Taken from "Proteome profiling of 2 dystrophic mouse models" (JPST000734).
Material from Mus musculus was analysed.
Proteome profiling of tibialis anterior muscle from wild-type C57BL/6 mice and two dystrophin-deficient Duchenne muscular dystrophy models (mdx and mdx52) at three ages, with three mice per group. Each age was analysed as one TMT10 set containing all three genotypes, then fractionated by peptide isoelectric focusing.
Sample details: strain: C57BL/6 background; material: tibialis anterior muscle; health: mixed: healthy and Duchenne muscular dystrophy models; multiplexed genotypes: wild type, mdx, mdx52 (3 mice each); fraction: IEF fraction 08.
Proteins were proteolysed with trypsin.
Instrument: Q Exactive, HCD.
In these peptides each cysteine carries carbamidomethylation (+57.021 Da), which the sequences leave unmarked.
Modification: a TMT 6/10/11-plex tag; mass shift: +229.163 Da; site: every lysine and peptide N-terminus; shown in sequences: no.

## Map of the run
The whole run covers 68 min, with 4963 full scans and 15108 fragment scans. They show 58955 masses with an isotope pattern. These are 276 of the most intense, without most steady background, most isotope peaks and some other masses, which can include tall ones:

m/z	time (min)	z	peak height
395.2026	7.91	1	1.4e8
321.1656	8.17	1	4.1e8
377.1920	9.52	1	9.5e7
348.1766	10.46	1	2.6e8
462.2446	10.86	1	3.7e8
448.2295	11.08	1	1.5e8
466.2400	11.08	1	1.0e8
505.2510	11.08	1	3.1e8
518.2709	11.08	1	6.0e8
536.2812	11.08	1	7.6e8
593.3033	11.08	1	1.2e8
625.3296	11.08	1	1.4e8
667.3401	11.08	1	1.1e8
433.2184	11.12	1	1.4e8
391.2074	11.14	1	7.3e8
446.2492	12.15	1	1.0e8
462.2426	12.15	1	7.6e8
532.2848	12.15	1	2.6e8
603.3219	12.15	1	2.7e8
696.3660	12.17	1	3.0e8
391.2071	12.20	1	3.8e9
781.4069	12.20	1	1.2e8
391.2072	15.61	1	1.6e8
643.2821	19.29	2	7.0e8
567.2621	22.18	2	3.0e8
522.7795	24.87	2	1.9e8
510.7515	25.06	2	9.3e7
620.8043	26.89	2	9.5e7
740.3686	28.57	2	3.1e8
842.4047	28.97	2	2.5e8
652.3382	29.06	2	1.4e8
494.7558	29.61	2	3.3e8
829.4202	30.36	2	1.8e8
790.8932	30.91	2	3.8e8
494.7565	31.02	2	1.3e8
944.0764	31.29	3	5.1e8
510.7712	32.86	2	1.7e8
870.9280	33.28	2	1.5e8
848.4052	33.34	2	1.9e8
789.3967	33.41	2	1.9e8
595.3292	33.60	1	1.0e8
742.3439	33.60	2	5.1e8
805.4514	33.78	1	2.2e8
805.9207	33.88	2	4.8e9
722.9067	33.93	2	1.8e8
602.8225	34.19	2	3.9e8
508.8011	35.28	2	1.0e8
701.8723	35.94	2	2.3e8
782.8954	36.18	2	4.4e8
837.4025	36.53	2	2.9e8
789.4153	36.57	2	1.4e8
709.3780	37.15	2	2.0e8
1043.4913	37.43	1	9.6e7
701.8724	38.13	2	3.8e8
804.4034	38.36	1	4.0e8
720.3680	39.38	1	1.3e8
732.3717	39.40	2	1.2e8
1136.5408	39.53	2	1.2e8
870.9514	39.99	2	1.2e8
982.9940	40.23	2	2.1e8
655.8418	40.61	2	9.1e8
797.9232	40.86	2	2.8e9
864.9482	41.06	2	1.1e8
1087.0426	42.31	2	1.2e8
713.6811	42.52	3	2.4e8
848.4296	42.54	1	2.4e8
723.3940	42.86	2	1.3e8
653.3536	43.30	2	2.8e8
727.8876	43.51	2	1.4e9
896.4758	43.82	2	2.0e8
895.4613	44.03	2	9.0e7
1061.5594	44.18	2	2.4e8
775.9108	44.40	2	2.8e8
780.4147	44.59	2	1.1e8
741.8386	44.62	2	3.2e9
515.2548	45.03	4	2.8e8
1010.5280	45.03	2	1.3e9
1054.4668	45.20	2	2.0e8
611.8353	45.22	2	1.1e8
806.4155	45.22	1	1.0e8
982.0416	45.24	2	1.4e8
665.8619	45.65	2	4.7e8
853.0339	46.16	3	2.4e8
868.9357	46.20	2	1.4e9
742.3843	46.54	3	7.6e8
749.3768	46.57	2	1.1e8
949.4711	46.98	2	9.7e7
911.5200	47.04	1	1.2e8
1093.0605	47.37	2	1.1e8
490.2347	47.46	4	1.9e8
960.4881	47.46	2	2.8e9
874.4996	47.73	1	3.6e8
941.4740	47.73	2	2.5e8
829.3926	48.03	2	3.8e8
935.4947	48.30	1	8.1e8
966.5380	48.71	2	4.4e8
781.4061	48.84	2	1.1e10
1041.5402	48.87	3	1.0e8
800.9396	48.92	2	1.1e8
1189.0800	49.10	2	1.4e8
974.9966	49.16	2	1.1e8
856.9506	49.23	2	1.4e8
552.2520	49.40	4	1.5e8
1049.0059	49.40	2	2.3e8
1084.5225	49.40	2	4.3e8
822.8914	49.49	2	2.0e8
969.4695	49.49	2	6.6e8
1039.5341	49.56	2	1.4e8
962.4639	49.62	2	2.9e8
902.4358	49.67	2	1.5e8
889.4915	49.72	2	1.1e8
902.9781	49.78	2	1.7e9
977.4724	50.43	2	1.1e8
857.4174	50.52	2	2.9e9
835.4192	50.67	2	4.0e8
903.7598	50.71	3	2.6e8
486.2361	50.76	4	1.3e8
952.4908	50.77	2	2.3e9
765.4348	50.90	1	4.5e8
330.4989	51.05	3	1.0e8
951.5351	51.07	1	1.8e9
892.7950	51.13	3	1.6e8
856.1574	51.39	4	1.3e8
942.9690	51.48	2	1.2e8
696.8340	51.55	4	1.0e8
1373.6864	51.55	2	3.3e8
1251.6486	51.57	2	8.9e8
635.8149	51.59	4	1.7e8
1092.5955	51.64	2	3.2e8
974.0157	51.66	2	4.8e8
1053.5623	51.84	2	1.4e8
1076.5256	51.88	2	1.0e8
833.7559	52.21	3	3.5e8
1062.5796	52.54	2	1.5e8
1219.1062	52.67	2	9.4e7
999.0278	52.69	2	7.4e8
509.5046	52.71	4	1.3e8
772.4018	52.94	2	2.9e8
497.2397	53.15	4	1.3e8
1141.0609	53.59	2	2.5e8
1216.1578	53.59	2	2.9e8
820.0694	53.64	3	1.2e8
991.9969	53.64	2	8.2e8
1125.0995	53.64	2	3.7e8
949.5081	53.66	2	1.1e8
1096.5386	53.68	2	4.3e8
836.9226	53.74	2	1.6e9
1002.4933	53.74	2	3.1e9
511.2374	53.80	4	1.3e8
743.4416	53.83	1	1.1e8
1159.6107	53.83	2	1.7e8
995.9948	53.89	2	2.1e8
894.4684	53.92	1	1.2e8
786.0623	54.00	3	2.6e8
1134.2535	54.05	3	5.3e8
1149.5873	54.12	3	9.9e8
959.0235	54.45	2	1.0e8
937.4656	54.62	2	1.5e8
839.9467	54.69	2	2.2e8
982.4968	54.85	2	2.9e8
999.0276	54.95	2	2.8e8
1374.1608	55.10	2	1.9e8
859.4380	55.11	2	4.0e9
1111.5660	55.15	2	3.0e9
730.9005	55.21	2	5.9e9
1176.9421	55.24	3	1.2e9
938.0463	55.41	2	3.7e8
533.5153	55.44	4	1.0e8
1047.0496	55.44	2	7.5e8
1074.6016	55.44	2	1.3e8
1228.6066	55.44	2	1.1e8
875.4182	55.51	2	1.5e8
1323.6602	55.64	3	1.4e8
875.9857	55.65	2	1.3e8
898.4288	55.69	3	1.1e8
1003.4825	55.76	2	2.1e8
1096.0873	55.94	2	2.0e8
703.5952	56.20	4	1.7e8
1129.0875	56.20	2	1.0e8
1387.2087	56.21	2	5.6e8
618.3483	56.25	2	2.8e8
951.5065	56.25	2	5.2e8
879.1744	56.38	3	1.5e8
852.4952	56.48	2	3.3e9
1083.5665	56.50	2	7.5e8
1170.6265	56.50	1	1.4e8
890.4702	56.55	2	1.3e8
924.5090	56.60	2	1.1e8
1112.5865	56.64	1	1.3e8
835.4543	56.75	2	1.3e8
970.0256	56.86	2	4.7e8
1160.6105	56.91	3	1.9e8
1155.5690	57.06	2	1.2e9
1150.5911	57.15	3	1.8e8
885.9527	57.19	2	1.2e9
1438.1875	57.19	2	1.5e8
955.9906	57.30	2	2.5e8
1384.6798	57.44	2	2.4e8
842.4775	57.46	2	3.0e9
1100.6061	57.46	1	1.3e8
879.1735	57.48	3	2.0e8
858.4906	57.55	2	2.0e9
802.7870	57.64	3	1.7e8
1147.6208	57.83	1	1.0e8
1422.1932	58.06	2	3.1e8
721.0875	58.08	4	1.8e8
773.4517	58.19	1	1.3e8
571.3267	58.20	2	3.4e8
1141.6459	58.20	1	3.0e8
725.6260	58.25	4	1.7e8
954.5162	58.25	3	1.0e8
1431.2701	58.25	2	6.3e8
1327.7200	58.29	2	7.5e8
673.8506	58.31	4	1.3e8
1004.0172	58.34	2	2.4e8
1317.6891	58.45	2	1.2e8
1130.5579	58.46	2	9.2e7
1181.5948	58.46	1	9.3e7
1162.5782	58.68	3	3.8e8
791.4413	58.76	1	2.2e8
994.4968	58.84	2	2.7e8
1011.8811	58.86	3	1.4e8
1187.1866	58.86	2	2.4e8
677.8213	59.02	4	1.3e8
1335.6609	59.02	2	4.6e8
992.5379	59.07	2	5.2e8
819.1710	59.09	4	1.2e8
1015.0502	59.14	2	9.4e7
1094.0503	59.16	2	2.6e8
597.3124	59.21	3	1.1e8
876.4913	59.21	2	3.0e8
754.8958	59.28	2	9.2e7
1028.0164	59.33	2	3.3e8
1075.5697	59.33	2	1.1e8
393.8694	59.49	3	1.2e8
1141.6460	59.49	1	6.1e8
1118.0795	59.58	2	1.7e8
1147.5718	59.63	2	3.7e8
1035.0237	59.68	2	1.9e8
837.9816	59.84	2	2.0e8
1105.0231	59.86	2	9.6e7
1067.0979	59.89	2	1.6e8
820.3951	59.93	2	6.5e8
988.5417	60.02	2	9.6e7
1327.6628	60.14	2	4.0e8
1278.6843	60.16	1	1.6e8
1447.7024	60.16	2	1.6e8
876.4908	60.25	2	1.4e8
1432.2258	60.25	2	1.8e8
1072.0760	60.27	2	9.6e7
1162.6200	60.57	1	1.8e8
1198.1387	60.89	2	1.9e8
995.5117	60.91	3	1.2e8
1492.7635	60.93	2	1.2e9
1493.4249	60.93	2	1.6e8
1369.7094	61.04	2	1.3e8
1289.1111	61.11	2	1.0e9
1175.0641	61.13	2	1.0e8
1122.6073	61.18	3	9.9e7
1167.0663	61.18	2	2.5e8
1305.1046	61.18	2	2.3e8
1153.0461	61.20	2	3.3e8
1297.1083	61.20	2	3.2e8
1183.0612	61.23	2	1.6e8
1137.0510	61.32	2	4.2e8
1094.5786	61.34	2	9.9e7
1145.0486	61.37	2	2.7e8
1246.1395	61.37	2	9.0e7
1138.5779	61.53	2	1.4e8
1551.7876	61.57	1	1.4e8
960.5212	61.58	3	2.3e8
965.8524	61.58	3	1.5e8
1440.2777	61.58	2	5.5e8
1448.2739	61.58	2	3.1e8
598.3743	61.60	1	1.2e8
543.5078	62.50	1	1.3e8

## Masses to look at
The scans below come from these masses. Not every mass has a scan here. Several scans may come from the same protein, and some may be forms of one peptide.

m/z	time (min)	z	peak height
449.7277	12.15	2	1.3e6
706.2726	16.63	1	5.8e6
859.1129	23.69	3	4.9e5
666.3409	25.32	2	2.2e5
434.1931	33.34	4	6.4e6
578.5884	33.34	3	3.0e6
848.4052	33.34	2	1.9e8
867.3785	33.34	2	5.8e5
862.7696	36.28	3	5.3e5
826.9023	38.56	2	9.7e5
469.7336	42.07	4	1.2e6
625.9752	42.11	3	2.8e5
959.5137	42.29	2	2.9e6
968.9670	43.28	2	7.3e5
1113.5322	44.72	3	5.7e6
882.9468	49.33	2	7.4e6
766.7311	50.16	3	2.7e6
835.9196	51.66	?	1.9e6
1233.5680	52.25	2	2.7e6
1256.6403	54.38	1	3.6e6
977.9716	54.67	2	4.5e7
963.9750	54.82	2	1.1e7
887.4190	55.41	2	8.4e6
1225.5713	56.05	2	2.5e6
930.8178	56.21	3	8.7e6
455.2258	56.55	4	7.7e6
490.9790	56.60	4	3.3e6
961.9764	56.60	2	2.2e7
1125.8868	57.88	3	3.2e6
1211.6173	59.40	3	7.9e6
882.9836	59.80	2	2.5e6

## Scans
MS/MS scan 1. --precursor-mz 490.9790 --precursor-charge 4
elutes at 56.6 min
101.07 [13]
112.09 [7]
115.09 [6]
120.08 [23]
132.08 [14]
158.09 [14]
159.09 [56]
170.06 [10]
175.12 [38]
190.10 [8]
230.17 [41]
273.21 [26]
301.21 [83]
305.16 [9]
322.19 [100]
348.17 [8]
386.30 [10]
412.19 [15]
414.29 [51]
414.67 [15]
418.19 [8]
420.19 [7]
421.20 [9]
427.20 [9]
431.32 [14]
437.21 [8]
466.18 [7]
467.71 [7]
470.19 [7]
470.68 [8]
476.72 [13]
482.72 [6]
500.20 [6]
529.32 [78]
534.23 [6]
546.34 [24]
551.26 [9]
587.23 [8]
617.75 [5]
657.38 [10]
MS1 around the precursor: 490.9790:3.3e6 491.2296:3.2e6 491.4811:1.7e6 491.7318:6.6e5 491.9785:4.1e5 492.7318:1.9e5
Peptide call: ALDQASEEIWNDFR + a calcium ion in place of two protons (+37.947 Da) (site open)
Reliability: probable, 90%
Alternatives: none found
Protein: Methionine aminopeptidase 2 (Metap2, O08663)
Marked peaks:
y1: 175.12
y2: 322.19
y3: 437.21
y4: 551.26
b1: 301.21
b2: 414.29
b3: 529.32
b4: 657.38
y1-NH3: 158.09
y2-NH3: 305.16
y3-NH3: 420.19
y4-NH3: 534.23
y7-H2O(2+): 500.20
a1: 273.21
a2: 386.30
imm. Q: 101.07
imm. R-NH3: 112.09
imm. F: 120.08
imm. W: 159.09
intact tag: 230.17

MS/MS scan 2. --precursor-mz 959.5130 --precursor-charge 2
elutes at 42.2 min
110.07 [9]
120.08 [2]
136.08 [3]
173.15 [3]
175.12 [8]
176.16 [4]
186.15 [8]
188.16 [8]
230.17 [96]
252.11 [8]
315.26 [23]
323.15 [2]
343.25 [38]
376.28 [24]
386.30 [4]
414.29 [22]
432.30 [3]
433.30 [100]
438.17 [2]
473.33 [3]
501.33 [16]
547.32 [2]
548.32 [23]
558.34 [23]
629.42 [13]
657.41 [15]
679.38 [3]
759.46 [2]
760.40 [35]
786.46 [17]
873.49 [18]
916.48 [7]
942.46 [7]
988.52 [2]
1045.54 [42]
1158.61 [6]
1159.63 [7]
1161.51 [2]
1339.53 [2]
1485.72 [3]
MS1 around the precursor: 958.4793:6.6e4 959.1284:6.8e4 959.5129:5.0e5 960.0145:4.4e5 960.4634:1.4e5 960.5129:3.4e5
Peptide call: LASGVEGSDIPDDGK
Reliability: confident, 99%
Alternatives: none found
Protein: Serine/threonine-protein kinase OSR1 (Oxsr1, Q6P9R2)
Marked peaks:
y1: 376.28
y2: 433.30
y3: 548.32
y5: 760.40
y6: 873.49
y7: 988.52
b1: 343.25
b2: 414.29
b3: 501.33
b4: 558.34
b5: 657.41
b6: 786.46
b9: 1045.54
b10: 1158.61
b13: 1485.72
a1: 315.26
a2: 386.30
a3: 473.33
a5: 629.42
intact tag: 230.17
b10 isotope: 1159.63

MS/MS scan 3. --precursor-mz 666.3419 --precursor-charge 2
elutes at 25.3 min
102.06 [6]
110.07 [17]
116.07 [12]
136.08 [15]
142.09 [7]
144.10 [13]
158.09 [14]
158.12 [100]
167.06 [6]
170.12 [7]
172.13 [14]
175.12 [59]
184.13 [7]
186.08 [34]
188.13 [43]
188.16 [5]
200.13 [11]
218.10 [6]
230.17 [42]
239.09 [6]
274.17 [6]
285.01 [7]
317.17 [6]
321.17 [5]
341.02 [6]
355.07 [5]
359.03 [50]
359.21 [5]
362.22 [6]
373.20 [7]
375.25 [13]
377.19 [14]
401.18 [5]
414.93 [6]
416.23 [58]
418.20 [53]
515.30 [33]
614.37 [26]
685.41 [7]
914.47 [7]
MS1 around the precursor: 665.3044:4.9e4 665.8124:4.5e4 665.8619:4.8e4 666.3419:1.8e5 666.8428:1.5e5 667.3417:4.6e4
Peptide call: ADVVANDAGDR
Reliability: confident, 99%
Alternatives: none found
Protein: Heat shock 70 kDa protein 14 (Hspa14, Q99M31)
Marked peaks:
y1: 175.12
y4: 418.20
b2: 416.23
b3: 515.30
b4: 614.37
b5: 685.41
b7: 914.47
y1-NH3: 158.09
y4-NH3: 401.18
intact tag: 230.17

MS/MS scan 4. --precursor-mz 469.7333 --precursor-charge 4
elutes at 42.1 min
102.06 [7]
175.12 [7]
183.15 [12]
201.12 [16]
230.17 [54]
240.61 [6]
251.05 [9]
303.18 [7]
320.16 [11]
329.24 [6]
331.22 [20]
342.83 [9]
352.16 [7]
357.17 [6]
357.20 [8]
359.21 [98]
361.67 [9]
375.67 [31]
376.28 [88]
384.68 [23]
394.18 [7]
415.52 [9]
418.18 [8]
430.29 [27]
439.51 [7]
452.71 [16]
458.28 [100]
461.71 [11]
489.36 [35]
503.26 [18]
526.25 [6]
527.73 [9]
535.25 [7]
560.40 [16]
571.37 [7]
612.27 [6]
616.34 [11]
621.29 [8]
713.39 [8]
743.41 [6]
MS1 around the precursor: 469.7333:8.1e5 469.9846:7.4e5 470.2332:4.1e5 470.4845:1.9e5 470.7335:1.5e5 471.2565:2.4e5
Peptide call: EVLGDSGEM[Oxidation]DALK plus a potassium ion in place of a proton (+37.956 Da), site not determined
Reliability: probable, 90%
Alternatives: none found
Protein: Sodium channel protein type 4 subunit alpha (Scn4a, Q9ER60)
Marked peaks:
y1: 376.28
y2: 489.36
y3: 560.40
b1: 359.21
b2: 458.28
b3: 571.37
b5: 743.41
a1: 331.22
a2: 430.29
imm. E: 102.06
intact tag: 230.17

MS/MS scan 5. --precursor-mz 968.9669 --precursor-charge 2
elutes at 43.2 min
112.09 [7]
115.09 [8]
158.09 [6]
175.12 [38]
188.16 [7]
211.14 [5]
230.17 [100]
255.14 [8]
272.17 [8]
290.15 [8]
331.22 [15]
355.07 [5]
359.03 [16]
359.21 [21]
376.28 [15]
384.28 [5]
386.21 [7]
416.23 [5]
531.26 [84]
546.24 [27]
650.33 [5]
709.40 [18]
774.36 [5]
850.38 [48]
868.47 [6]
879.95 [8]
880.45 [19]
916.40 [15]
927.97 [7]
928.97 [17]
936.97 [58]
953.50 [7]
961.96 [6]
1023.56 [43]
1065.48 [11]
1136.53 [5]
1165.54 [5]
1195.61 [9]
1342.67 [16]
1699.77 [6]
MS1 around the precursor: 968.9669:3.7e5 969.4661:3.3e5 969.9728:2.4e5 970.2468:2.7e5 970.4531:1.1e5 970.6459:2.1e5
Peptide call: EGDFGN[Deamidated]GTGVPLSM[Oxidation]GPR
Reliability: possible, 40%
Alternatives: anything else (possible, 60%)
Protein: Immunoglobulin-like and fibronectin type III domain-containing protein 1 (Igfn1, Q3KNY0), if the peptide is right
Marked peaks:
y1: 175.12
y2: 272.17
b1: 359.21
b2: 416.23
b3: 531.26
b6: 850.38
y1-NH3: 158.09
y2-NH3: 255.14
y7-CH4SO: 709.40
y11-CH4SO: 1023.56
y13-CH4SO: 1195.61
a1: 331.22
precursor-CH4SO(2+): 936.97
imm. R-NH3: 112.09
intact tag: 230.17

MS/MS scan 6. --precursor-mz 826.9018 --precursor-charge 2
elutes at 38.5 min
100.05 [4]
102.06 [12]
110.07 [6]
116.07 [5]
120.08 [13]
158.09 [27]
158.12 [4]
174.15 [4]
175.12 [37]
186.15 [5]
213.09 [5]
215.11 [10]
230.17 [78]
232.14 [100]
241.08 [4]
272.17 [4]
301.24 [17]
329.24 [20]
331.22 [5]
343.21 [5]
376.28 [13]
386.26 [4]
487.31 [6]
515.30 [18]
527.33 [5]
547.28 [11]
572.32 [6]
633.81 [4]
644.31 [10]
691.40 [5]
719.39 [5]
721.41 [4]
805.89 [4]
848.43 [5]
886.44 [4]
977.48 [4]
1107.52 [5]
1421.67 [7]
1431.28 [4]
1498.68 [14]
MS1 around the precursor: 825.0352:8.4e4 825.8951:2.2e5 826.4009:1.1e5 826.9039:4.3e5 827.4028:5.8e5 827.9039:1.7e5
Peptide call: VGEGFEEETVDGR
Reliability: confident, 99%
Alternatives: none found
Protein: Cellular retinoic acid-binding protein 1 (Crabp1, P62965)
Marked peaks:
y1: 175.12
y2: 232.14
y5: 547.28
b1: 329.24
b2: 386.26
b3: 515.30
b4: 572.32
b5: 719.39
b6: 848.43
b7: 977.48
b11: 1421.67
y1-NH3: 158.09
y2-NH3: 215.11
a1: 301.24
a3: 487.31
a5: 691.40
imm. E: 102.06
imm. F: 120.08
intact tag: 230.17

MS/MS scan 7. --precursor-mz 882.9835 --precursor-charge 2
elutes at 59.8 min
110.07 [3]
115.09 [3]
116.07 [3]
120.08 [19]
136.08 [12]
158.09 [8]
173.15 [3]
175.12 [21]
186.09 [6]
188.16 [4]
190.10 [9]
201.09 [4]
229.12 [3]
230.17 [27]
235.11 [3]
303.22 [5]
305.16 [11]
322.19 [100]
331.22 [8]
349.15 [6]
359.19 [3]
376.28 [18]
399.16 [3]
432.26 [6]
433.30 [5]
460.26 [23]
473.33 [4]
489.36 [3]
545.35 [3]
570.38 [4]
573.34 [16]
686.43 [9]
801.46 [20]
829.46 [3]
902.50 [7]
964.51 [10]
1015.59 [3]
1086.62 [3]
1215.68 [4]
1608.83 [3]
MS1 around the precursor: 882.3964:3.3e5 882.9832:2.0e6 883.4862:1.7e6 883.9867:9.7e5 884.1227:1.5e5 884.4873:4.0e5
Peptide call: TELLDTLAEIDFR
Reliability: confident, 99%
Alternatives: none found
Protein: Huntingtin (Htt, P42859)
Marked peaks:
y1: 175.12
y2: 322.19
y8: 964.51
b1: 331.22
b2: 460.26
b3: 573.34
b4: 686.43
b5: 801.46
b6: 902.50
b7: 1015.59
b8: 1086.62
b9: 1215.68
y1-NH3: 158.09
y2-NH3: 305.16
a1: 303.22
a2: 432.26
a3: 545.35
int AE: 201.09
int LD: 229.12
imm. F: 120.08
intact tag: 230.17

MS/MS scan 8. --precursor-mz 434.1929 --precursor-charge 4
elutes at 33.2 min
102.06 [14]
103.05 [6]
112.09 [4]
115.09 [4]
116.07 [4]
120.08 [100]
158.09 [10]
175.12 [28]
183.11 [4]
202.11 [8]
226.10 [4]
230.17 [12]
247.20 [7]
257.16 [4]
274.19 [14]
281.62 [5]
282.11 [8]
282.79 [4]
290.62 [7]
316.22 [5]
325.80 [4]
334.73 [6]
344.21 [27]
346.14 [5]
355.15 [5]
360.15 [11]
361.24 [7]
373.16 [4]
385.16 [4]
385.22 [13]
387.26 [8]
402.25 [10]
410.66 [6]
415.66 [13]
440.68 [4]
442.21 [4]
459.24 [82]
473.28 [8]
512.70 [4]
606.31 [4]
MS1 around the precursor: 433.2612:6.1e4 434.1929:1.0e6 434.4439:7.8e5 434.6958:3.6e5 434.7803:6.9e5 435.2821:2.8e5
Peptide call: NDFTEEEEAQVR with a calcium ion in place of two protons (+37.947 Da); the site is not settled
Reliability: probable, 90%
Alternatives: none found
Protein: S-phase kinase-associated protein 1 (Skp1, Q9WTX5)
Marked peaks:
y1: 175.12
y2: 274.19
y3: 402.25
y4: 473.28
y6(2+): 385.16
b1: 344.21
b2: 459.24
b3: 606.31
y1-NH3: 158.09
y2-NH3: 257.16
y3-NH3: 385.22
y7-H2O(2+): 440.68
b2-NH3: 442.21
a1: 316.22
imm. E: 102.06
imm. R-NH3: 112.09
imm. F: 120.08
intact tag: 230.17

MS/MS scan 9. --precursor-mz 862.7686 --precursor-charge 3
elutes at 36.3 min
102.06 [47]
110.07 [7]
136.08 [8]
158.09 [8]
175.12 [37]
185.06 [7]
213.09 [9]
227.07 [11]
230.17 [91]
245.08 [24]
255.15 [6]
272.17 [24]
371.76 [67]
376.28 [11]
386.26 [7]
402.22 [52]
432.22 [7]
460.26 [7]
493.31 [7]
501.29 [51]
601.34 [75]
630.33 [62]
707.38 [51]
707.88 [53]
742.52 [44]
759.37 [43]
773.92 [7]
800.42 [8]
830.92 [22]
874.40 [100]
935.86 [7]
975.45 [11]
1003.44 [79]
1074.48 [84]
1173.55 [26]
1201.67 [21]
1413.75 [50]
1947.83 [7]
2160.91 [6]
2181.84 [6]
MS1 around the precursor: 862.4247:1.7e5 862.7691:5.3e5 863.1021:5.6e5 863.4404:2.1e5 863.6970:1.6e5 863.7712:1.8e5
Peptide call: GDVEEDEAVPDSEQDIKPR
Reliability: confident, 99%
Alternatives: none found
Protein: Transportin-2 (Tnpo2, Q99LG2)
Marked peaks:
y1: 175.12
y2: 272.17
y4: 742.52
y4(2+): 371.76
y6(2+): 493.31
y8: 1201.67
y8(2+): 601.34
y10: 1413.75
y10(2+): 707.38
b2: 402.22
b3: 501.29
b4: 630.33
b5: 759.37
b6: 874.40
b7: 1003.44
b8: 1074.48
b9: 1173.55
y1-NH3: 158.09
y2-NH3: 255.15
a7: 975.45
int PD: 213.09
int ED-H2O: 227.07
int ED: 245.08
imm. E: 102.06
intact tag: 230.17
y10(2+) isotope: 707.88

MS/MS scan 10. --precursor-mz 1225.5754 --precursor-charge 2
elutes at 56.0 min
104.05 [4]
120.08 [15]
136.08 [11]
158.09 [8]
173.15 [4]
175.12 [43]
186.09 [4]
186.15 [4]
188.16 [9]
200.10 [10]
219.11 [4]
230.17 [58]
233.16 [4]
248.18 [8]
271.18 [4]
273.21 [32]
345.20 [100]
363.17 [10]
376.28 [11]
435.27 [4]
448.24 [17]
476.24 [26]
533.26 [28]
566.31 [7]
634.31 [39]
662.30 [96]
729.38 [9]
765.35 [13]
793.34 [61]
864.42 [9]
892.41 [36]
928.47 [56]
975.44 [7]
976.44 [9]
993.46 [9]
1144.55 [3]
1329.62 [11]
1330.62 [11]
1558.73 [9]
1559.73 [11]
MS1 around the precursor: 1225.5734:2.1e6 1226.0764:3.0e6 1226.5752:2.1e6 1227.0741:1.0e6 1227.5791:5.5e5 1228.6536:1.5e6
Peptide call: DMGEMVTQGQTDAQYMFLR
Reliability: confident, 99%
Alternatives: none found
Protein: Spectrin beta chain, non-erythrocytic 1 (Sptbn1, Q62261)
Marked peaks:
y1: 175.12
y3: 435.27
y4: 566.31
y5: 729.38
y7: 928.47
y9: 1144.55
y11: 1329.62
y13: 1558.73
b1: 345.20
b2: 476.24
b3: 533.26
b4: 662.30
b5: 793.34
b6: 892.41
b7: 993.46
y1-NH3: 158.09
y2-NH3: 271.18
b7-H2O: 975.44
a2: 448.24
a4: 634.31
a5: 765.35
a6: 864.42
int QG: 186.09
int AQ: 200.10
int AQY: 363.17
imm. M: 104.05
imm. F: 120.08
imm. Y: 136.08
intact tag: 230.17
y11 isotope: 1330.62
y13 isotope: 1559.73

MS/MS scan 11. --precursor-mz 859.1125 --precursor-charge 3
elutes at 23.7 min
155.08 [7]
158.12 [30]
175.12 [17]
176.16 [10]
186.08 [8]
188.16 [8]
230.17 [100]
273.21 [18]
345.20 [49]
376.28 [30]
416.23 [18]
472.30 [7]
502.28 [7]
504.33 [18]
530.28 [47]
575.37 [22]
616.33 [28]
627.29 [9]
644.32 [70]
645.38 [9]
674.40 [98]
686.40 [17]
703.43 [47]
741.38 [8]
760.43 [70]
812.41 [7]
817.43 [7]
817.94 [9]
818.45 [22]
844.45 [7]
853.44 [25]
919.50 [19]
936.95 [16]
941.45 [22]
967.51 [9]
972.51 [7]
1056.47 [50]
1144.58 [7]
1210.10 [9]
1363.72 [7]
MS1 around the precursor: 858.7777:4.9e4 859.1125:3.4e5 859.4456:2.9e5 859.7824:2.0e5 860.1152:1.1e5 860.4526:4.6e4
Peptide call: DANNPAEN[Deamidated]GDAKTDQAQK
Reliability: confident, 99%
Alternatives: none found
Protein: Non-histone chromosomal protein HMG-17 (Hmgn2, P09602)
Marked peaks:
y1: 376.28
y2: 504.33
y3: 575.37
y4: 703.43
y6: 919.50
y8(2+): 674.40
y10(2+): 760.43
y11(2+): 817.94
b1: 345.20
b2: 416.23
b3: 530.28
b4: 644.32
b5: 741.38
b6: 812.41
b7: 941.45
b8: 1056.47
b14(2+): 936.95
y4-NH3: 686.40
b4-NH3: 627.29
a3: 502.28
a4: 616.33
precursor-NH3(3+): 853.44
int DAKT: 645.38
intact tag: 230.17

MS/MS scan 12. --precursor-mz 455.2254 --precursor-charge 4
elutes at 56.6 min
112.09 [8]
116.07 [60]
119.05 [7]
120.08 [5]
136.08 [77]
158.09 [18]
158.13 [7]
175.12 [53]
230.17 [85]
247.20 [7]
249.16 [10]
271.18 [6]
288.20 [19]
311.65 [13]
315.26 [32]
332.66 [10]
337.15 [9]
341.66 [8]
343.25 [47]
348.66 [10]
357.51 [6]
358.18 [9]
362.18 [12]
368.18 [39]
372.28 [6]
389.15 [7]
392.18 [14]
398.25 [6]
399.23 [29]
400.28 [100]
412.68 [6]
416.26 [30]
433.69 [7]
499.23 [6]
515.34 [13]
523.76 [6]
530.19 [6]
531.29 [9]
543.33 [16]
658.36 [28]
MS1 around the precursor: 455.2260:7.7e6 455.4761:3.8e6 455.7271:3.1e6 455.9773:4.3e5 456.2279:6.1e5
Peptide call: IGEEYISDLDQLR plus a calcium ion in place of two protons (+37.947 Da), site not determined
Reliability: probable, 90%
Alternatives: none found
Protein: Glycogen phosphorylase, muscle form (PYGM, P00489, Oryctolagus cuniculus), a common contaminant
Marked peaks:
y1: 175.12
y2: 288.20
y3: 416.26
y4: 531.29
y8(2+): 499.23
b1: 343.25
b2: 400.28
b4: 658.36
y1-NH3: 158.09
y2-NH3: 271.18
y3-H2O: 398.25
y3-NH3: 399.23
y7-H2O(2+): 433.69
a1: 315.26
a2: 372.28
imm. R-NH3: 112.09
imm. Y: 136.08
intact tag: 230.17

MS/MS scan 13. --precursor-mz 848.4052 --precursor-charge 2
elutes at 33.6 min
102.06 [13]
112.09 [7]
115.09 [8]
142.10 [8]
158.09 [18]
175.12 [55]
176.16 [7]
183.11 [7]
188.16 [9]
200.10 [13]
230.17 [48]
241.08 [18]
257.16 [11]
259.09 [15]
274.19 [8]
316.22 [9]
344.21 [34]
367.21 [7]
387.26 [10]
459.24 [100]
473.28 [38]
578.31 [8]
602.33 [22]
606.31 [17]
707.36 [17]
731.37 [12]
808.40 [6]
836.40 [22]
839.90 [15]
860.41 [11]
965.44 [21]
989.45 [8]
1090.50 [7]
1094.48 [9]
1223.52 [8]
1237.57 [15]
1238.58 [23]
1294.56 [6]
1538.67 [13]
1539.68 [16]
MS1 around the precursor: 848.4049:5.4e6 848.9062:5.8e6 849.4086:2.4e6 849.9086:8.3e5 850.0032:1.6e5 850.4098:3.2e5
Relative to scan 8, the neutral mass is about 37.95 Da lighter. Recurring here: that scan's b1, b2, b3, y1, y2 and y4.
Peptide call: NDFTEEEEAQVR
Reliability: confident, 99%
Alternatives: none found
Protein: S-phase kinase-associated protein 1 (Skp1, Q9WTX5)
Marked peaks:
y1: 175.12
y2: 274.19
y4: 473.28
y5: 602.33
y6: 731.37
y7: 860.41
y8: 989.45
y9: 1090.50
y10: 1237.57
b1: 344.21
b2: 459.24
b3: 606.31
b4: 707.36
b5: 836.40
b6: 965.44
b7: 1094.48
b8: 1223.52
b9: 1294.56
y1-NH3: 158.09
y2-NH3: 257.16
a1: 316.22
a3: 578.31
a5: 808.40
precursor-NH3(2+): 839.90
int AQ: 200.10
int EE-H2O: 241.08
int EE: 259.09
imm. E: 102.06
imm. R-NH3: 112.09
intact tag: 230.17

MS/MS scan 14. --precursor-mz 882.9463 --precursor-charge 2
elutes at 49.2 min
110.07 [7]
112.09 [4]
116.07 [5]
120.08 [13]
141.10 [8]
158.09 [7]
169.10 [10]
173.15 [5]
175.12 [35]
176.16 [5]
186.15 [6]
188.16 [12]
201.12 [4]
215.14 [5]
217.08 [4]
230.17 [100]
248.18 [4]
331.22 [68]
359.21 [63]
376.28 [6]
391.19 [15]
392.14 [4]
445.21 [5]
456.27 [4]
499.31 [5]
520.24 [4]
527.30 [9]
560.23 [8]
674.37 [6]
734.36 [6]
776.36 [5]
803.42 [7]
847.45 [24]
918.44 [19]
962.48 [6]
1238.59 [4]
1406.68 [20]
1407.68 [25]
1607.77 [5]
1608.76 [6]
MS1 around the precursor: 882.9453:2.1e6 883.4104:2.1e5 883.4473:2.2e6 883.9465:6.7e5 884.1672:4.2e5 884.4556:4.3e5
Peptide call: EPAFEDITLESER
Reliability: confident, 99%
Alternatives: none found
Protein: Pre-mRNA-processing factor 40 homolog A (Prpf40a, Q9R1C7)
Marked peaks:
y1: 175.12
y3: 391.19
y4: 520.24
y6: 734.36
y7: 847.45
y8: 962.48
y10: 1238.59
y12: 1406.68
b1: 359.21
b2: 456.27
b3: 527.30
b4: 674.37
b5: 803.42
b6: 918.44
y1-NH3: 158.09
a1: 331.22
a3: 499.31
int PA-CO: 141.10
int PA: 169.10
int IT: 215.14
int ES: 217.08
int FED: 392.14
int PAFE: 445.21
int PAFED: 560.23
imm. R-NH3: 112.09
imm. F: 120.08
intact tag: 230.17
y12 isotope: 1407.68

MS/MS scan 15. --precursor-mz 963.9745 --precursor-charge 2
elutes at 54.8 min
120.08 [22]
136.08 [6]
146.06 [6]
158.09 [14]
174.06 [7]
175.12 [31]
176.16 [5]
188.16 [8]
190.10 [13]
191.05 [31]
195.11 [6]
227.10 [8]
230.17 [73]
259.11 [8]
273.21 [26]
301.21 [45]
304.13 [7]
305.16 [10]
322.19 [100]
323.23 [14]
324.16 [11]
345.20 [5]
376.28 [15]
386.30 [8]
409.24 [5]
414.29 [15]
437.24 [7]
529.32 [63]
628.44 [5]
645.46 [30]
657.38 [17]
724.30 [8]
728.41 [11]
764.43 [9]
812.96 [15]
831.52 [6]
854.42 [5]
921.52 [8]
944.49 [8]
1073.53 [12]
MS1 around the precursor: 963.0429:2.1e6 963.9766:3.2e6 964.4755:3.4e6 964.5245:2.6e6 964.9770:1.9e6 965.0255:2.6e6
Compared with scan 1, the neutral mass is about 33.95 Da lighter. Shared peaks include scan 1's b1, b2, b3, b4, y1 and y2.
Peptide call: ALDQASEEIW[Trp->Kynurenin]NDFR
Reliability: probable, 85%
Alternatives: anything else (unlikely, 15%)
Protein: Methionine aminopeptidase 2 (Metap2, O08663)
Marked peaks:
y1: 175.12
y2: 322.19
y6: 854.42
b1: 301.21
b2: 414.29
b3: 529.32
b4: 657.38
b5: 728.41
b7: 944.49
b8: 1073.53
y1-NH3: 158.09
y2-NH3: 305.16
y5-NH3: 724.30
a1: 273.21
a2: 386.30
imm. F: 120.08
intact tag: 230.17

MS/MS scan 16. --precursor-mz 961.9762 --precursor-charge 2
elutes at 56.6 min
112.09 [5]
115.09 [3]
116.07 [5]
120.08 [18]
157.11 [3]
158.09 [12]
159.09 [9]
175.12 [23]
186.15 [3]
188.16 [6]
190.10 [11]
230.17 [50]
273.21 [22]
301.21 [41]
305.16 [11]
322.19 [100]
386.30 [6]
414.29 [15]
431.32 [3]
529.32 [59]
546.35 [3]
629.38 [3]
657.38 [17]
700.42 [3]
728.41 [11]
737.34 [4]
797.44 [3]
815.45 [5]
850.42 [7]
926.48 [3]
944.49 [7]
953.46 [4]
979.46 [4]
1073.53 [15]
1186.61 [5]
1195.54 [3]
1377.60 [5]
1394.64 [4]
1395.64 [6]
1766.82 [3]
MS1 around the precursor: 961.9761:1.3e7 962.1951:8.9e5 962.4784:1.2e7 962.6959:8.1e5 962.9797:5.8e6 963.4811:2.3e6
Compared with scan 15, the neutral mass is about 4.00 Da lighter. Recurring here: that scan's b2, b3, b4, b5, b7, b8, y1 and y2. Shifted by that mass: scan 15's y6 to 850.42.
Peptide call: ALDQASEEIWNDFR
Reliability: confident, 99%
Alternatives: none found
Protein: Methionine aminopeptidase 2 (Metap2, O08663)
Marked peaks:
y1: 175.12
y2: 322.19
y5: 737.34
y6: 850.42
y7: 979.46
y9: 1195.54
y11: 1394.64
b1: 301.21
b2: 414.29
b3: 529.32
b4: 657.38
b5: 728.41
b6: 815.45
b7: 944.49
b8: 1073.53
b9: 1186.61
y1-H2O: 157.11
y1-NH3: 158.09
y2-NH3: 305.16
y11-NH3: 1377.60
b6-H2O: 797.44
b7-H2O: 926.48
a1: 273.21
a2: 386.30
a4: 629.38
a5: 700.42
precursor-NH3(2+): 953.46
imm. R-NH3: 112.09
imm. F: 120.08
imm. W: 159.09
intact tag: 230.17
y11 isotope: 1395.64

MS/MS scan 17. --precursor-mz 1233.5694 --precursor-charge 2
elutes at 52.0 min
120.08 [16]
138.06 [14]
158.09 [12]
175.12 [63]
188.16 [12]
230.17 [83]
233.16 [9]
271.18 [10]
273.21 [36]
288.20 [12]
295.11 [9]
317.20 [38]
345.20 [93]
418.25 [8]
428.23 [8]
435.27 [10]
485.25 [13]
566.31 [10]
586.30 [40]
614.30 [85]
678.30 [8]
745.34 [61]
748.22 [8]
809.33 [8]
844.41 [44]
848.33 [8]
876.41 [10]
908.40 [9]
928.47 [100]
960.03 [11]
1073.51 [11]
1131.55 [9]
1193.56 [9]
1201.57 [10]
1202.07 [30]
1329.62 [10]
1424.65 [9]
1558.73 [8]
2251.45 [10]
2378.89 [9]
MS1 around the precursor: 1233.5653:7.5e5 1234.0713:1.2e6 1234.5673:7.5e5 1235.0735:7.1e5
Against scan 10, the neutral mass is about 15.99 Da heavier. Recurring here: scan 10's b1, y1, y3, y4, y7, y11 and y13. Shifted by that mass: scan 10's b4 to 678.30, b5 to 809.33, b6 to 908.40.
Peptide call: DM[Oxidation]GEMVTQGQTDAQYMFLR
Reliability: probable, 90%
Alternatives: DMGEM[Oxidation]VTQGQTDAQYMFLR (unlikely, 10%)
Protein: Spectrin beta chain, non-erythrocytic 1 (Sptbn1, Q62261)
Marked peaks, taking the likeliest candidate:
y1: 175.12
y2: 288.20
y3: 435.27
y4: 566.31
y7: 928.47
y11: 1329.62
y13: 1558.73
b1: 345.20
b4: 678.30
b5: 809.33
b6: 908.40
y1-NH3: 158.09
y2-NH3: 271.18
y3-NH3: 418.25
b2-CH4SO: 428.23
b3-CH4SO: 485.25
b4-CH4SO: 614.30
b5-CH4SO: 745.34
b6-CH4SO: 844.41
b8-CH4SO: 1073.51
a1: 317.20
precursor-CH4SO(2+): 1201.57
int YM: 295.11
imm. F: 120.08
intact tag: 230.17

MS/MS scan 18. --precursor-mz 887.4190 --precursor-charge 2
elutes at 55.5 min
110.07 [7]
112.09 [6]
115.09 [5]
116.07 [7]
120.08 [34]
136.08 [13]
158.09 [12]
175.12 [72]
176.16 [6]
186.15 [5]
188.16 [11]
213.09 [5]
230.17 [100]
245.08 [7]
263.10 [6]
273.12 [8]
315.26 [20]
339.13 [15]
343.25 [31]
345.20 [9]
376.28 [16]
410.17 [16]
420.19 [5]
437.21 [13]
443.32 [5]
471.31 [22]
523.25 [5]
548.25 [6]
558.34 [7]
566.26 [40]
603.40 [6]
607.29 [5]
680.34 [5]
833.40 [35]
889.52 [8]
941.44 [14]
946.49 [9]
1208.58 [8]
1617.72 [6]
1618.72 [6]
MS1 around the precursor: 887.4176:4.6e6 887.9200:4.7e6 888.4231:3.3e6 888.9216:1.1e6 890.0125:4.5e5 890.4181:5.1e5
Peptide call: LQSCDLFDEFDR
Reliability: confident, 99%
Alternatives: none found
Protein: Type 2 lactosamine alpha-2,3-sialyltransferase (St3gal6, Q8VIB3)
Marked peaks:
y1: 175.12
y3: 437.21
y4: 566.26
y7: 941.44
b1: 343.25
b2: 471.31
b3: 558.34
b5: 833.40
b6: 946.49
b8: 1208.58
y1-NH3: 158.09
y2-NH3: 273.12
y3-NH3: 420.19
y4-H2O: 548.25
a1: 315.26
a2: 443.32
int DE: 245.08
int FD: 263.10
imm. R-NH3: 112.09
imm. F: 120.08
intact tag: 230.17

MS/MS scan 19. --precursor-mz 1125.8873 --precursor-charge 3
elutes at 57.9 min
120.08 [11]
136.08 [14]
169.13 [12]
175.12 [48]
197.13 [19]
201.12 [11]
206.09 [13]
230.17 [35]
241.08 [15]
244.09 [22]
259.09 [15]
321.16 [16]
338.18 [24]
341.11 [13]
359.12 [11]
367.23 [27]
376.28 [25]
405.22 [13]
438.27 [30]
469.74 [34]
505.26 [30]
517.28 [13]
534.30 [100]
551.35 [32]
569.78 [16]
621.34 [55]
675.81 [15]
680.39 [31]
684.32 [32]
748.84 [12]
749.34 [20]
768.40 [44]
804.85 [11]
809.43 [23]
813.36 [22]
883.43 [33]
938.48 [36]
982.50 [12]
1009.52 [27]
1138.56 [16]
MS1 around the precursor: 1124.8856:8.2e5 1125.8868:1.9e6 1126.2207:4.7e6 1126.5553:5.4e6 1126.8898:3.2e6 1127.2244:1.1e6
Peptide call: HALEEEAENDEEVLTVQDLVDFSPVYR
Reliability: confident, 99%
Alternatives: none found
Protein: Exocyst complex component 6 (Exoc6, Q8R313)
Marked peaks:
y1: 175.12
y2: 338.18
y4: 534.30
y5: 621.34
y6: 768.40
y7: 883.43
y8: 982.50
b1: 367.23
b2: 438.27
b3: 551.35
b4: 680.39
b5: 809.43
b5(2+): 405.22
b6: 938.48
b6(2+): 469.74
b7: 1009.52
b7(2+): 505.26
b8: 1138.56
b8(2+): 569.78
b10(2+): 684.32
b11(2+): 748.84
b12(2+): 813.36
y2-NH3: 321.16
y4-NH3: 517.28
b10-NH3(2+): 675.81
b12-NH3(2+): 804.85
int PV-CO: 169.13
int PV: 197.13
int TV: 201.12
int EE-H2O: 241.08
int EN: 244.09
int EE: 259.09
int END-H2O: 341.11
int END: 359.12
imm. F: 120.08
imm. Y: 136.08
intact tag: 230.17
b11(2+) isotope: 749.34

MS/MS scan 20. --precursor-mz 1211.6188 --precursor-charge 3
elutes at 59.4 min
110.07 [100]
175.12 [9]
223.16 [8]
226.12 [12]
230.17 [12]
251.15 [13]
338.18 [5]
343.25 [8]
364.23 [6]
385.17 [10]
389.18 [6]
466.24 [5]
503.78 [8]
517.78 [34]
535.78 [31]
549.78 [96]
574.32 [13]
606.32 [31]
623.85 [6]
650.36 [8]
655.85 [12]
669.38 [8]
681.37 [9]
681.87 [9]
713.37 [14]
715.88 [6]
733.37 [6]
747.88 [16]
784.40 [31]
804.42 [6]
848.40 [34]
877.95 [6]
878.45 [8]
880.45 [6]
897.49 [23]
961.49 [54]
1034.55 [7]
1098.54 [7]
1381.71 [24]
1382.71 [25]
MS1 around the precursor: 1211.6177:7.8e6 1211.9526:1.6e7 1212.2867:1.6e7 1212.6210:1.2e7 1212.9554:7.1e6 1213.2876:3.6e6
Peptide call: LM[Oxidation]QDDLHIVDSLELPTADPQYLTELAQYR
Reliability: confident, 99%
Alternatives: none found
Protein: Large ribosomal subunit protein uL4m (Mrpl4, Q9DCU6)
Marked peaks:
y1: 175.12
y2: 338.18
y3: 466.24
y5: 650.36
y7: 880.45
y11: 1381.71
b1: 343.25
b4: 733.37
b5: 848.40
b6: 961.49
b7: 1098.54
b7(2+): 549.78
b8(2+): 606.32
b9(2+): 655.85
b10(2+): 713.37
b13(2+): 877.95
b4-CH4SO: 669.38
b5-CH4SO: 784.40
b6-CH4SO: 897.49
b7-CH4SO: 1034.55
b11-H2O(2+): 747.88
b12-H2O(2+): 804.42
int LH-CO: 223.16
int PQ: 226.12
int LH: 251.15
int LHI: 364.23
int PTAD: 385.17
int PQY: 389.18
imm. H: 110.07
intact tag: 230.17
b13(2+) isotope: 878.45
y11 isotope: 1382.71

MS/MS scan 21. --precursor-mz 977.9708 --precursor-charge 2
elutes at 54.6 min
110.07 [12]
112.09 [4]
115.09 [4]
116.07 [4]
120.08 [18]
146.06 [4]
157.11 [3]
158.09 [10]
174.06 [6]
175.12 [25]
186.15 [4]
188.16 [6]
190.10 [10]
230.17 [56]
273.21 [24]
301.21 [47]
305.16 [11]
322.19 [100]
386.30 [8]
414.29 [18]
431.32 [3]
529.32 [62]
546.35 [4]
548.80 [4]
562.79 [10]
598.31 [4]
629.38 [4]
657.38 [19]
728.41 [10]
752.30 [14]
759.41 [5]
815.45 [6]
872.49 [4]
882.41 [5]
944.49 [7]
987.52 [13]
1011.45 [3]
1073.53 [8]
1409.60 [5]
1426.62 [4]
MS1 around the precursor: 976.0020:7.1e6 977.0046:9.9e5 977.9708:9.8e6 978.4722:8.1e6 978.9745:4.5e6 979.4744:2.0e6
Relative to scan 16, the neutral mass is about 31.99 Da heavier. The peaks in common include scan 16's b3, b4, b5, b6, b7, b8, y1 and y2. Shifted by that mass: scan 16's y6 to 882.41, y7 to 1011.45, y11 to 1426.62.
Peptide call: ALDQASEEIW[Dioxidation]NDFR
Reliability: probable, 85%
Alternatives: anything else (unlikely, 15%)
Protein: Methionine aminopeptidase 2 (Metap2, O08663)
Marked peaks:
y1: 175.12
y2: 322.19
y6: 882.41
y7: 1011.45
y11: 1426.62
b1: 301.21
b2: 414.29
b3: 529.32
b4: 657.38
b5: 728.41
b6: 815.45
b7: 944.49
b8: 1073.53
y1-H2O: 157.11
y1-NH3: 158.09
y2-NH3: 305.16
y5-NH3: 752.30
y11-NH3: 1409.60
a1: 273.21
a2: 386.30
a4: 629.38
imm. R-NH3: 112.09
imm. F: 120.08
intact tag: 230.17

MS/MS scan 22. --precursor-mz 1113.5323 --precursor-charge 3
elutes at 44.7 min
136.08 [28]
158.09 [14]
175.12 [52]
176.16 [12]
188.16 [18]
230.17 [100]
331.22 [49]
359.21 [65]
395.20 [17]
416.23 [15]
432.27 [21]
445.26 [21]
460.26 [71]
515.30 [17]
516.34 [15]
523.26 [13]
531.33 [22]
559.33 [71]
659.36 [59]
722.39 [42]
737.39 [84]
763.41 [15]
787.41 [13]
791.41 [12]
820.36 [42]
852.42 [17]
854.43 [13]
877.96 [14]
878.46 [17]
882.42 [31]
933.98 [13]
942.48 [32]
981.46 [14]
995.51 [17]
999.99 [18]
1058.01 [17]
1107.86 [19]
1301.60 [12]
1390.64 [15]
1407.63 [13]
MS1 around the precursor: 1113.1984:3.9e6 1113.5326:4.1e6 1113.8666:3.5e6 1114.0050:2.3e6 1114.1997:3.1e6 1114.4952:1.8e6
Peptide call: ETVYCLNDDDETEVSKEDTIQGYR with an M+1 precursor
Reliability: probable, 95%
Alternatives: none found
Protein: X-ray repair cross-complementing protein 5 (Xrcc5, P27641)
Marked peaks:
y1: 175.12
y3: 395.20
y4: 523.26
y6: 737.39
y7: 852.42
y8: 981.46
y13(2+): 877.96
y14(2+): 942.48
y15(2+): 999.99
b1: 359.21
b2: 460.26
b3: 559.33
b4: 722.39
b5: 882.42
b6: 995.51
y1-NH3: 158.09
y14-NH3(2+): 933.98
a1: 331.22
a2: 432.27
a3: 531.33
a5: 854.43
imm. Y: 136.08
intact tag: 230.17
y13(2+) isotope: 878.46

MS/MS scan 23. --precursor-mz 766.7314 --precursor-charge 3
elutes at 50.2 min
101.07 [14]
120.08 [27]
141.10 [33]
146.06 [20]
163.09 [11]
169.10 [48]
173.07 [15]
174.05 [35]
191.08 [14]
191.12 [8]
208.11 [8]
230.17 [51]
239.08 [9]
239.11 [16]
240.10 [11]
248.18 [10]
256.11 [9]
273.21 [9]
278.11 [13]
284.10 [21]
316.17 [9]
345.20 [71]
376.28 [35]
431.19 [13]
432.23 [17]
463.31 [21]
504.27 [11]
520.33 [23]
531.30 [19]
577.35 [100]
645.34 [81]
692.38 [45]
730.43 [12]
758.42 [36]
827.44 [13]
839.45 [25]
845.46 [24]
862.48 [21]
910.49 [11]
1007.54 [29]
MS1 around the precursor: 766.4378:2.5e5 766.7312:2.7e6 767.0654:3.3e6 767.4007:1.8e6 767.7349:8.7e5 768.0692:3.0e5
Peptide call: GSEFVGGRAGFTGSSSVPGRR with an M+1 precursor
Reliability: possible, 60%
Alternatives: PTFEMTETQFVLSFVHR (unlikely, 10%); anything else (unlikely, 30%)
Protein: Immunoglobulin-like and fibronectin type III domain-containing protein 1 (Igfn1, Q3KNY0), if the peptide is right
Marked peaks, taking the likeliest candidate:
y7: 758.42
y8: 845.46
y8-H2O: 827.44
imm. F: 120.08
intact tag: 230.17

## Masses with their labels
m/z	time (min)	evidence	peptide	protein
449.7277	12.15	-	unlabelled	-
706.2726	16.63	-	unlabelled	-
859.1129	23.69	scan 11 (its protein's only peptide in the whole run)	DANNPAEN[Deamidated]GDAKTDQAQK	Hmgn2 (rests on one peptide)
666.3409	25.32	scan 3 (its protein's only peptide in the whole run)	ADVVANDAGDR	Hspa14 (rests on one peptide)
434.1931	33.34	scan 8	NDFTEEEEAQVR + a calcium ion in place of two protons (+37.947 Da) (site open)	Skp1
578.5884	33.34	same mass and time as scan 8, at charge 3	NDFTEEEEAQVR plus a calcium ion in place of two protons (+37.947 Da), site not determined	Skp1
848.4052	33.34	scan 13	NDFTEEEEAQVR	Skp1
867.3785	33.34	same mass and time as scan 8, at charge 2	NDFTEEEEAQVR with a calcium ion in place of two protons (+37.947 Da); the site is not settled	Skp1
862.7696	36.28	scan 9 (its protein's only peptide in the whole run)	GDVEEDEAVPDSEQDIKPR	Tnpo2 (rests on one peptide)
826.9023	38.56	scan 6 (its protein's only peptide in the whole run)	VGEGFEEETVDGR	Crabp1 (rests on one peptide)
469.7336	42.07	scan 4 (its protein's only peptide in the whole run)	EVLGDSGEM[Oxidation]DALK plus a potassium ion in place of a proton (+37.956 Da), site not determined	Scn4a (rests on one peptide)
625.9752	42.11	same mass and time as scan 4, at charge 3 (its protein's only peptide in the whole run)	EVLGDSGEM[Oxidation]DALK and a potassium ion in place of a proton (+37.956 Da), position not fixed by the fragments	Scn4a (rests on one peptide)
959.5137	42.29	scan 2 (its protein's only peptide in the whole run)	LASGVEGSDIPDDGK	Oxsr1 (rests on one peptide)
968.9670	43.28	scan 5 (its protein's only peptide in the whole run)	EGDFGN[Deamidated]GTGVPLSM[Oxidation]GPR (only a guess)	Igfn1, if the peptide is right (rests on one peptide)
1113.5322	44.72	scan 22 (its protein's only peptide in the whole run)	ETVYCLNDDDETEVSKEDTIQGYR with an M+1 precursor	Xrcc5 (rests on one peptide)
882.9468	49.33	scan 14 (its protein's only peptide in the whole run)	EPAFEDITLESER	Prpf40a (rests on one peptide)
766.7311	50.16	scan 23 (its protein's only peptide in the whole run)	GSEFVGGRAGFTGSSSVPGRR with an M+1 precursor (uncertain)	Igfn1, if the peptide is right (rests on one peptide)
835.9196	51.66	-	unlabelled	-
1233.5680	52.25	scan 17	DM[Oxidation]GEMVTQGQTDAQYMFLR (site uncertain)	Sptbn1
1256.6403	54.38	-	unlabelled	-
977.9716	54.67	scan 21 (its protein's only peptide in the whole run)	ALDQASEEIW[Dioxidation]NDFR	Metap2 (rests on one peptide)
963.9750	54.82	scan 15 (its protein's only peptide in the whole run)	ALDQASEEIW[Trp->Kynurenin]NDFR	Metap2 (rests on one peptide)
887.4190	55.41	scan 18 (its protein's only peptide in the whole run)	LQSCDLFDEFDR	St3gal6 (rests on one peptide)
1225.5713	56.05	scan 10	DMGEMVTQGQTDAQYMFLR	Sptbn1
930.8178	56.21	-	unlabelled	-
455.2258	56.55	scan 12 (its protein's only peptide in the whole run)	IGEEYISDLDQLR plus a calcium ion in place of two protons (+37.947 Da), site not determined	PYGM of Oryctolagus cuniculus, a contaminant (rests on one peptide)
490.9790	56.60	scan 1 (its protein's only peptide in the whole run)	ALDQASEEIWNDFR and a calcium ion in place of two protons (+37.947 Da), position not fixed by the fragments	Metap2 (rests on one peptide)
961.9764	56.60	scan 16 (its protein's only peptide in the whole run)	ALDQASEEIWNDFR	Metap2 (rests on one peptide)
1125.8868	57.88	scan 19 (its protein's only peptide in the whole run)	HALEEEAENDEEVLTVQDLVDFSPVYR	Exoc6 (rests on one peptide)
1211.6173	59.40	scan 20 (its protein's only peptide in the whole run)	LM[Oxidation]QDDLHIVDSLELPTADPQYLTELAQYR	Mrpl4 (rests on one peptide)
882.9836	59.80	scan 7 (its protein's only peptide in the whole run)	TELLDTLAEIDFR	Htt (rests on one peptide)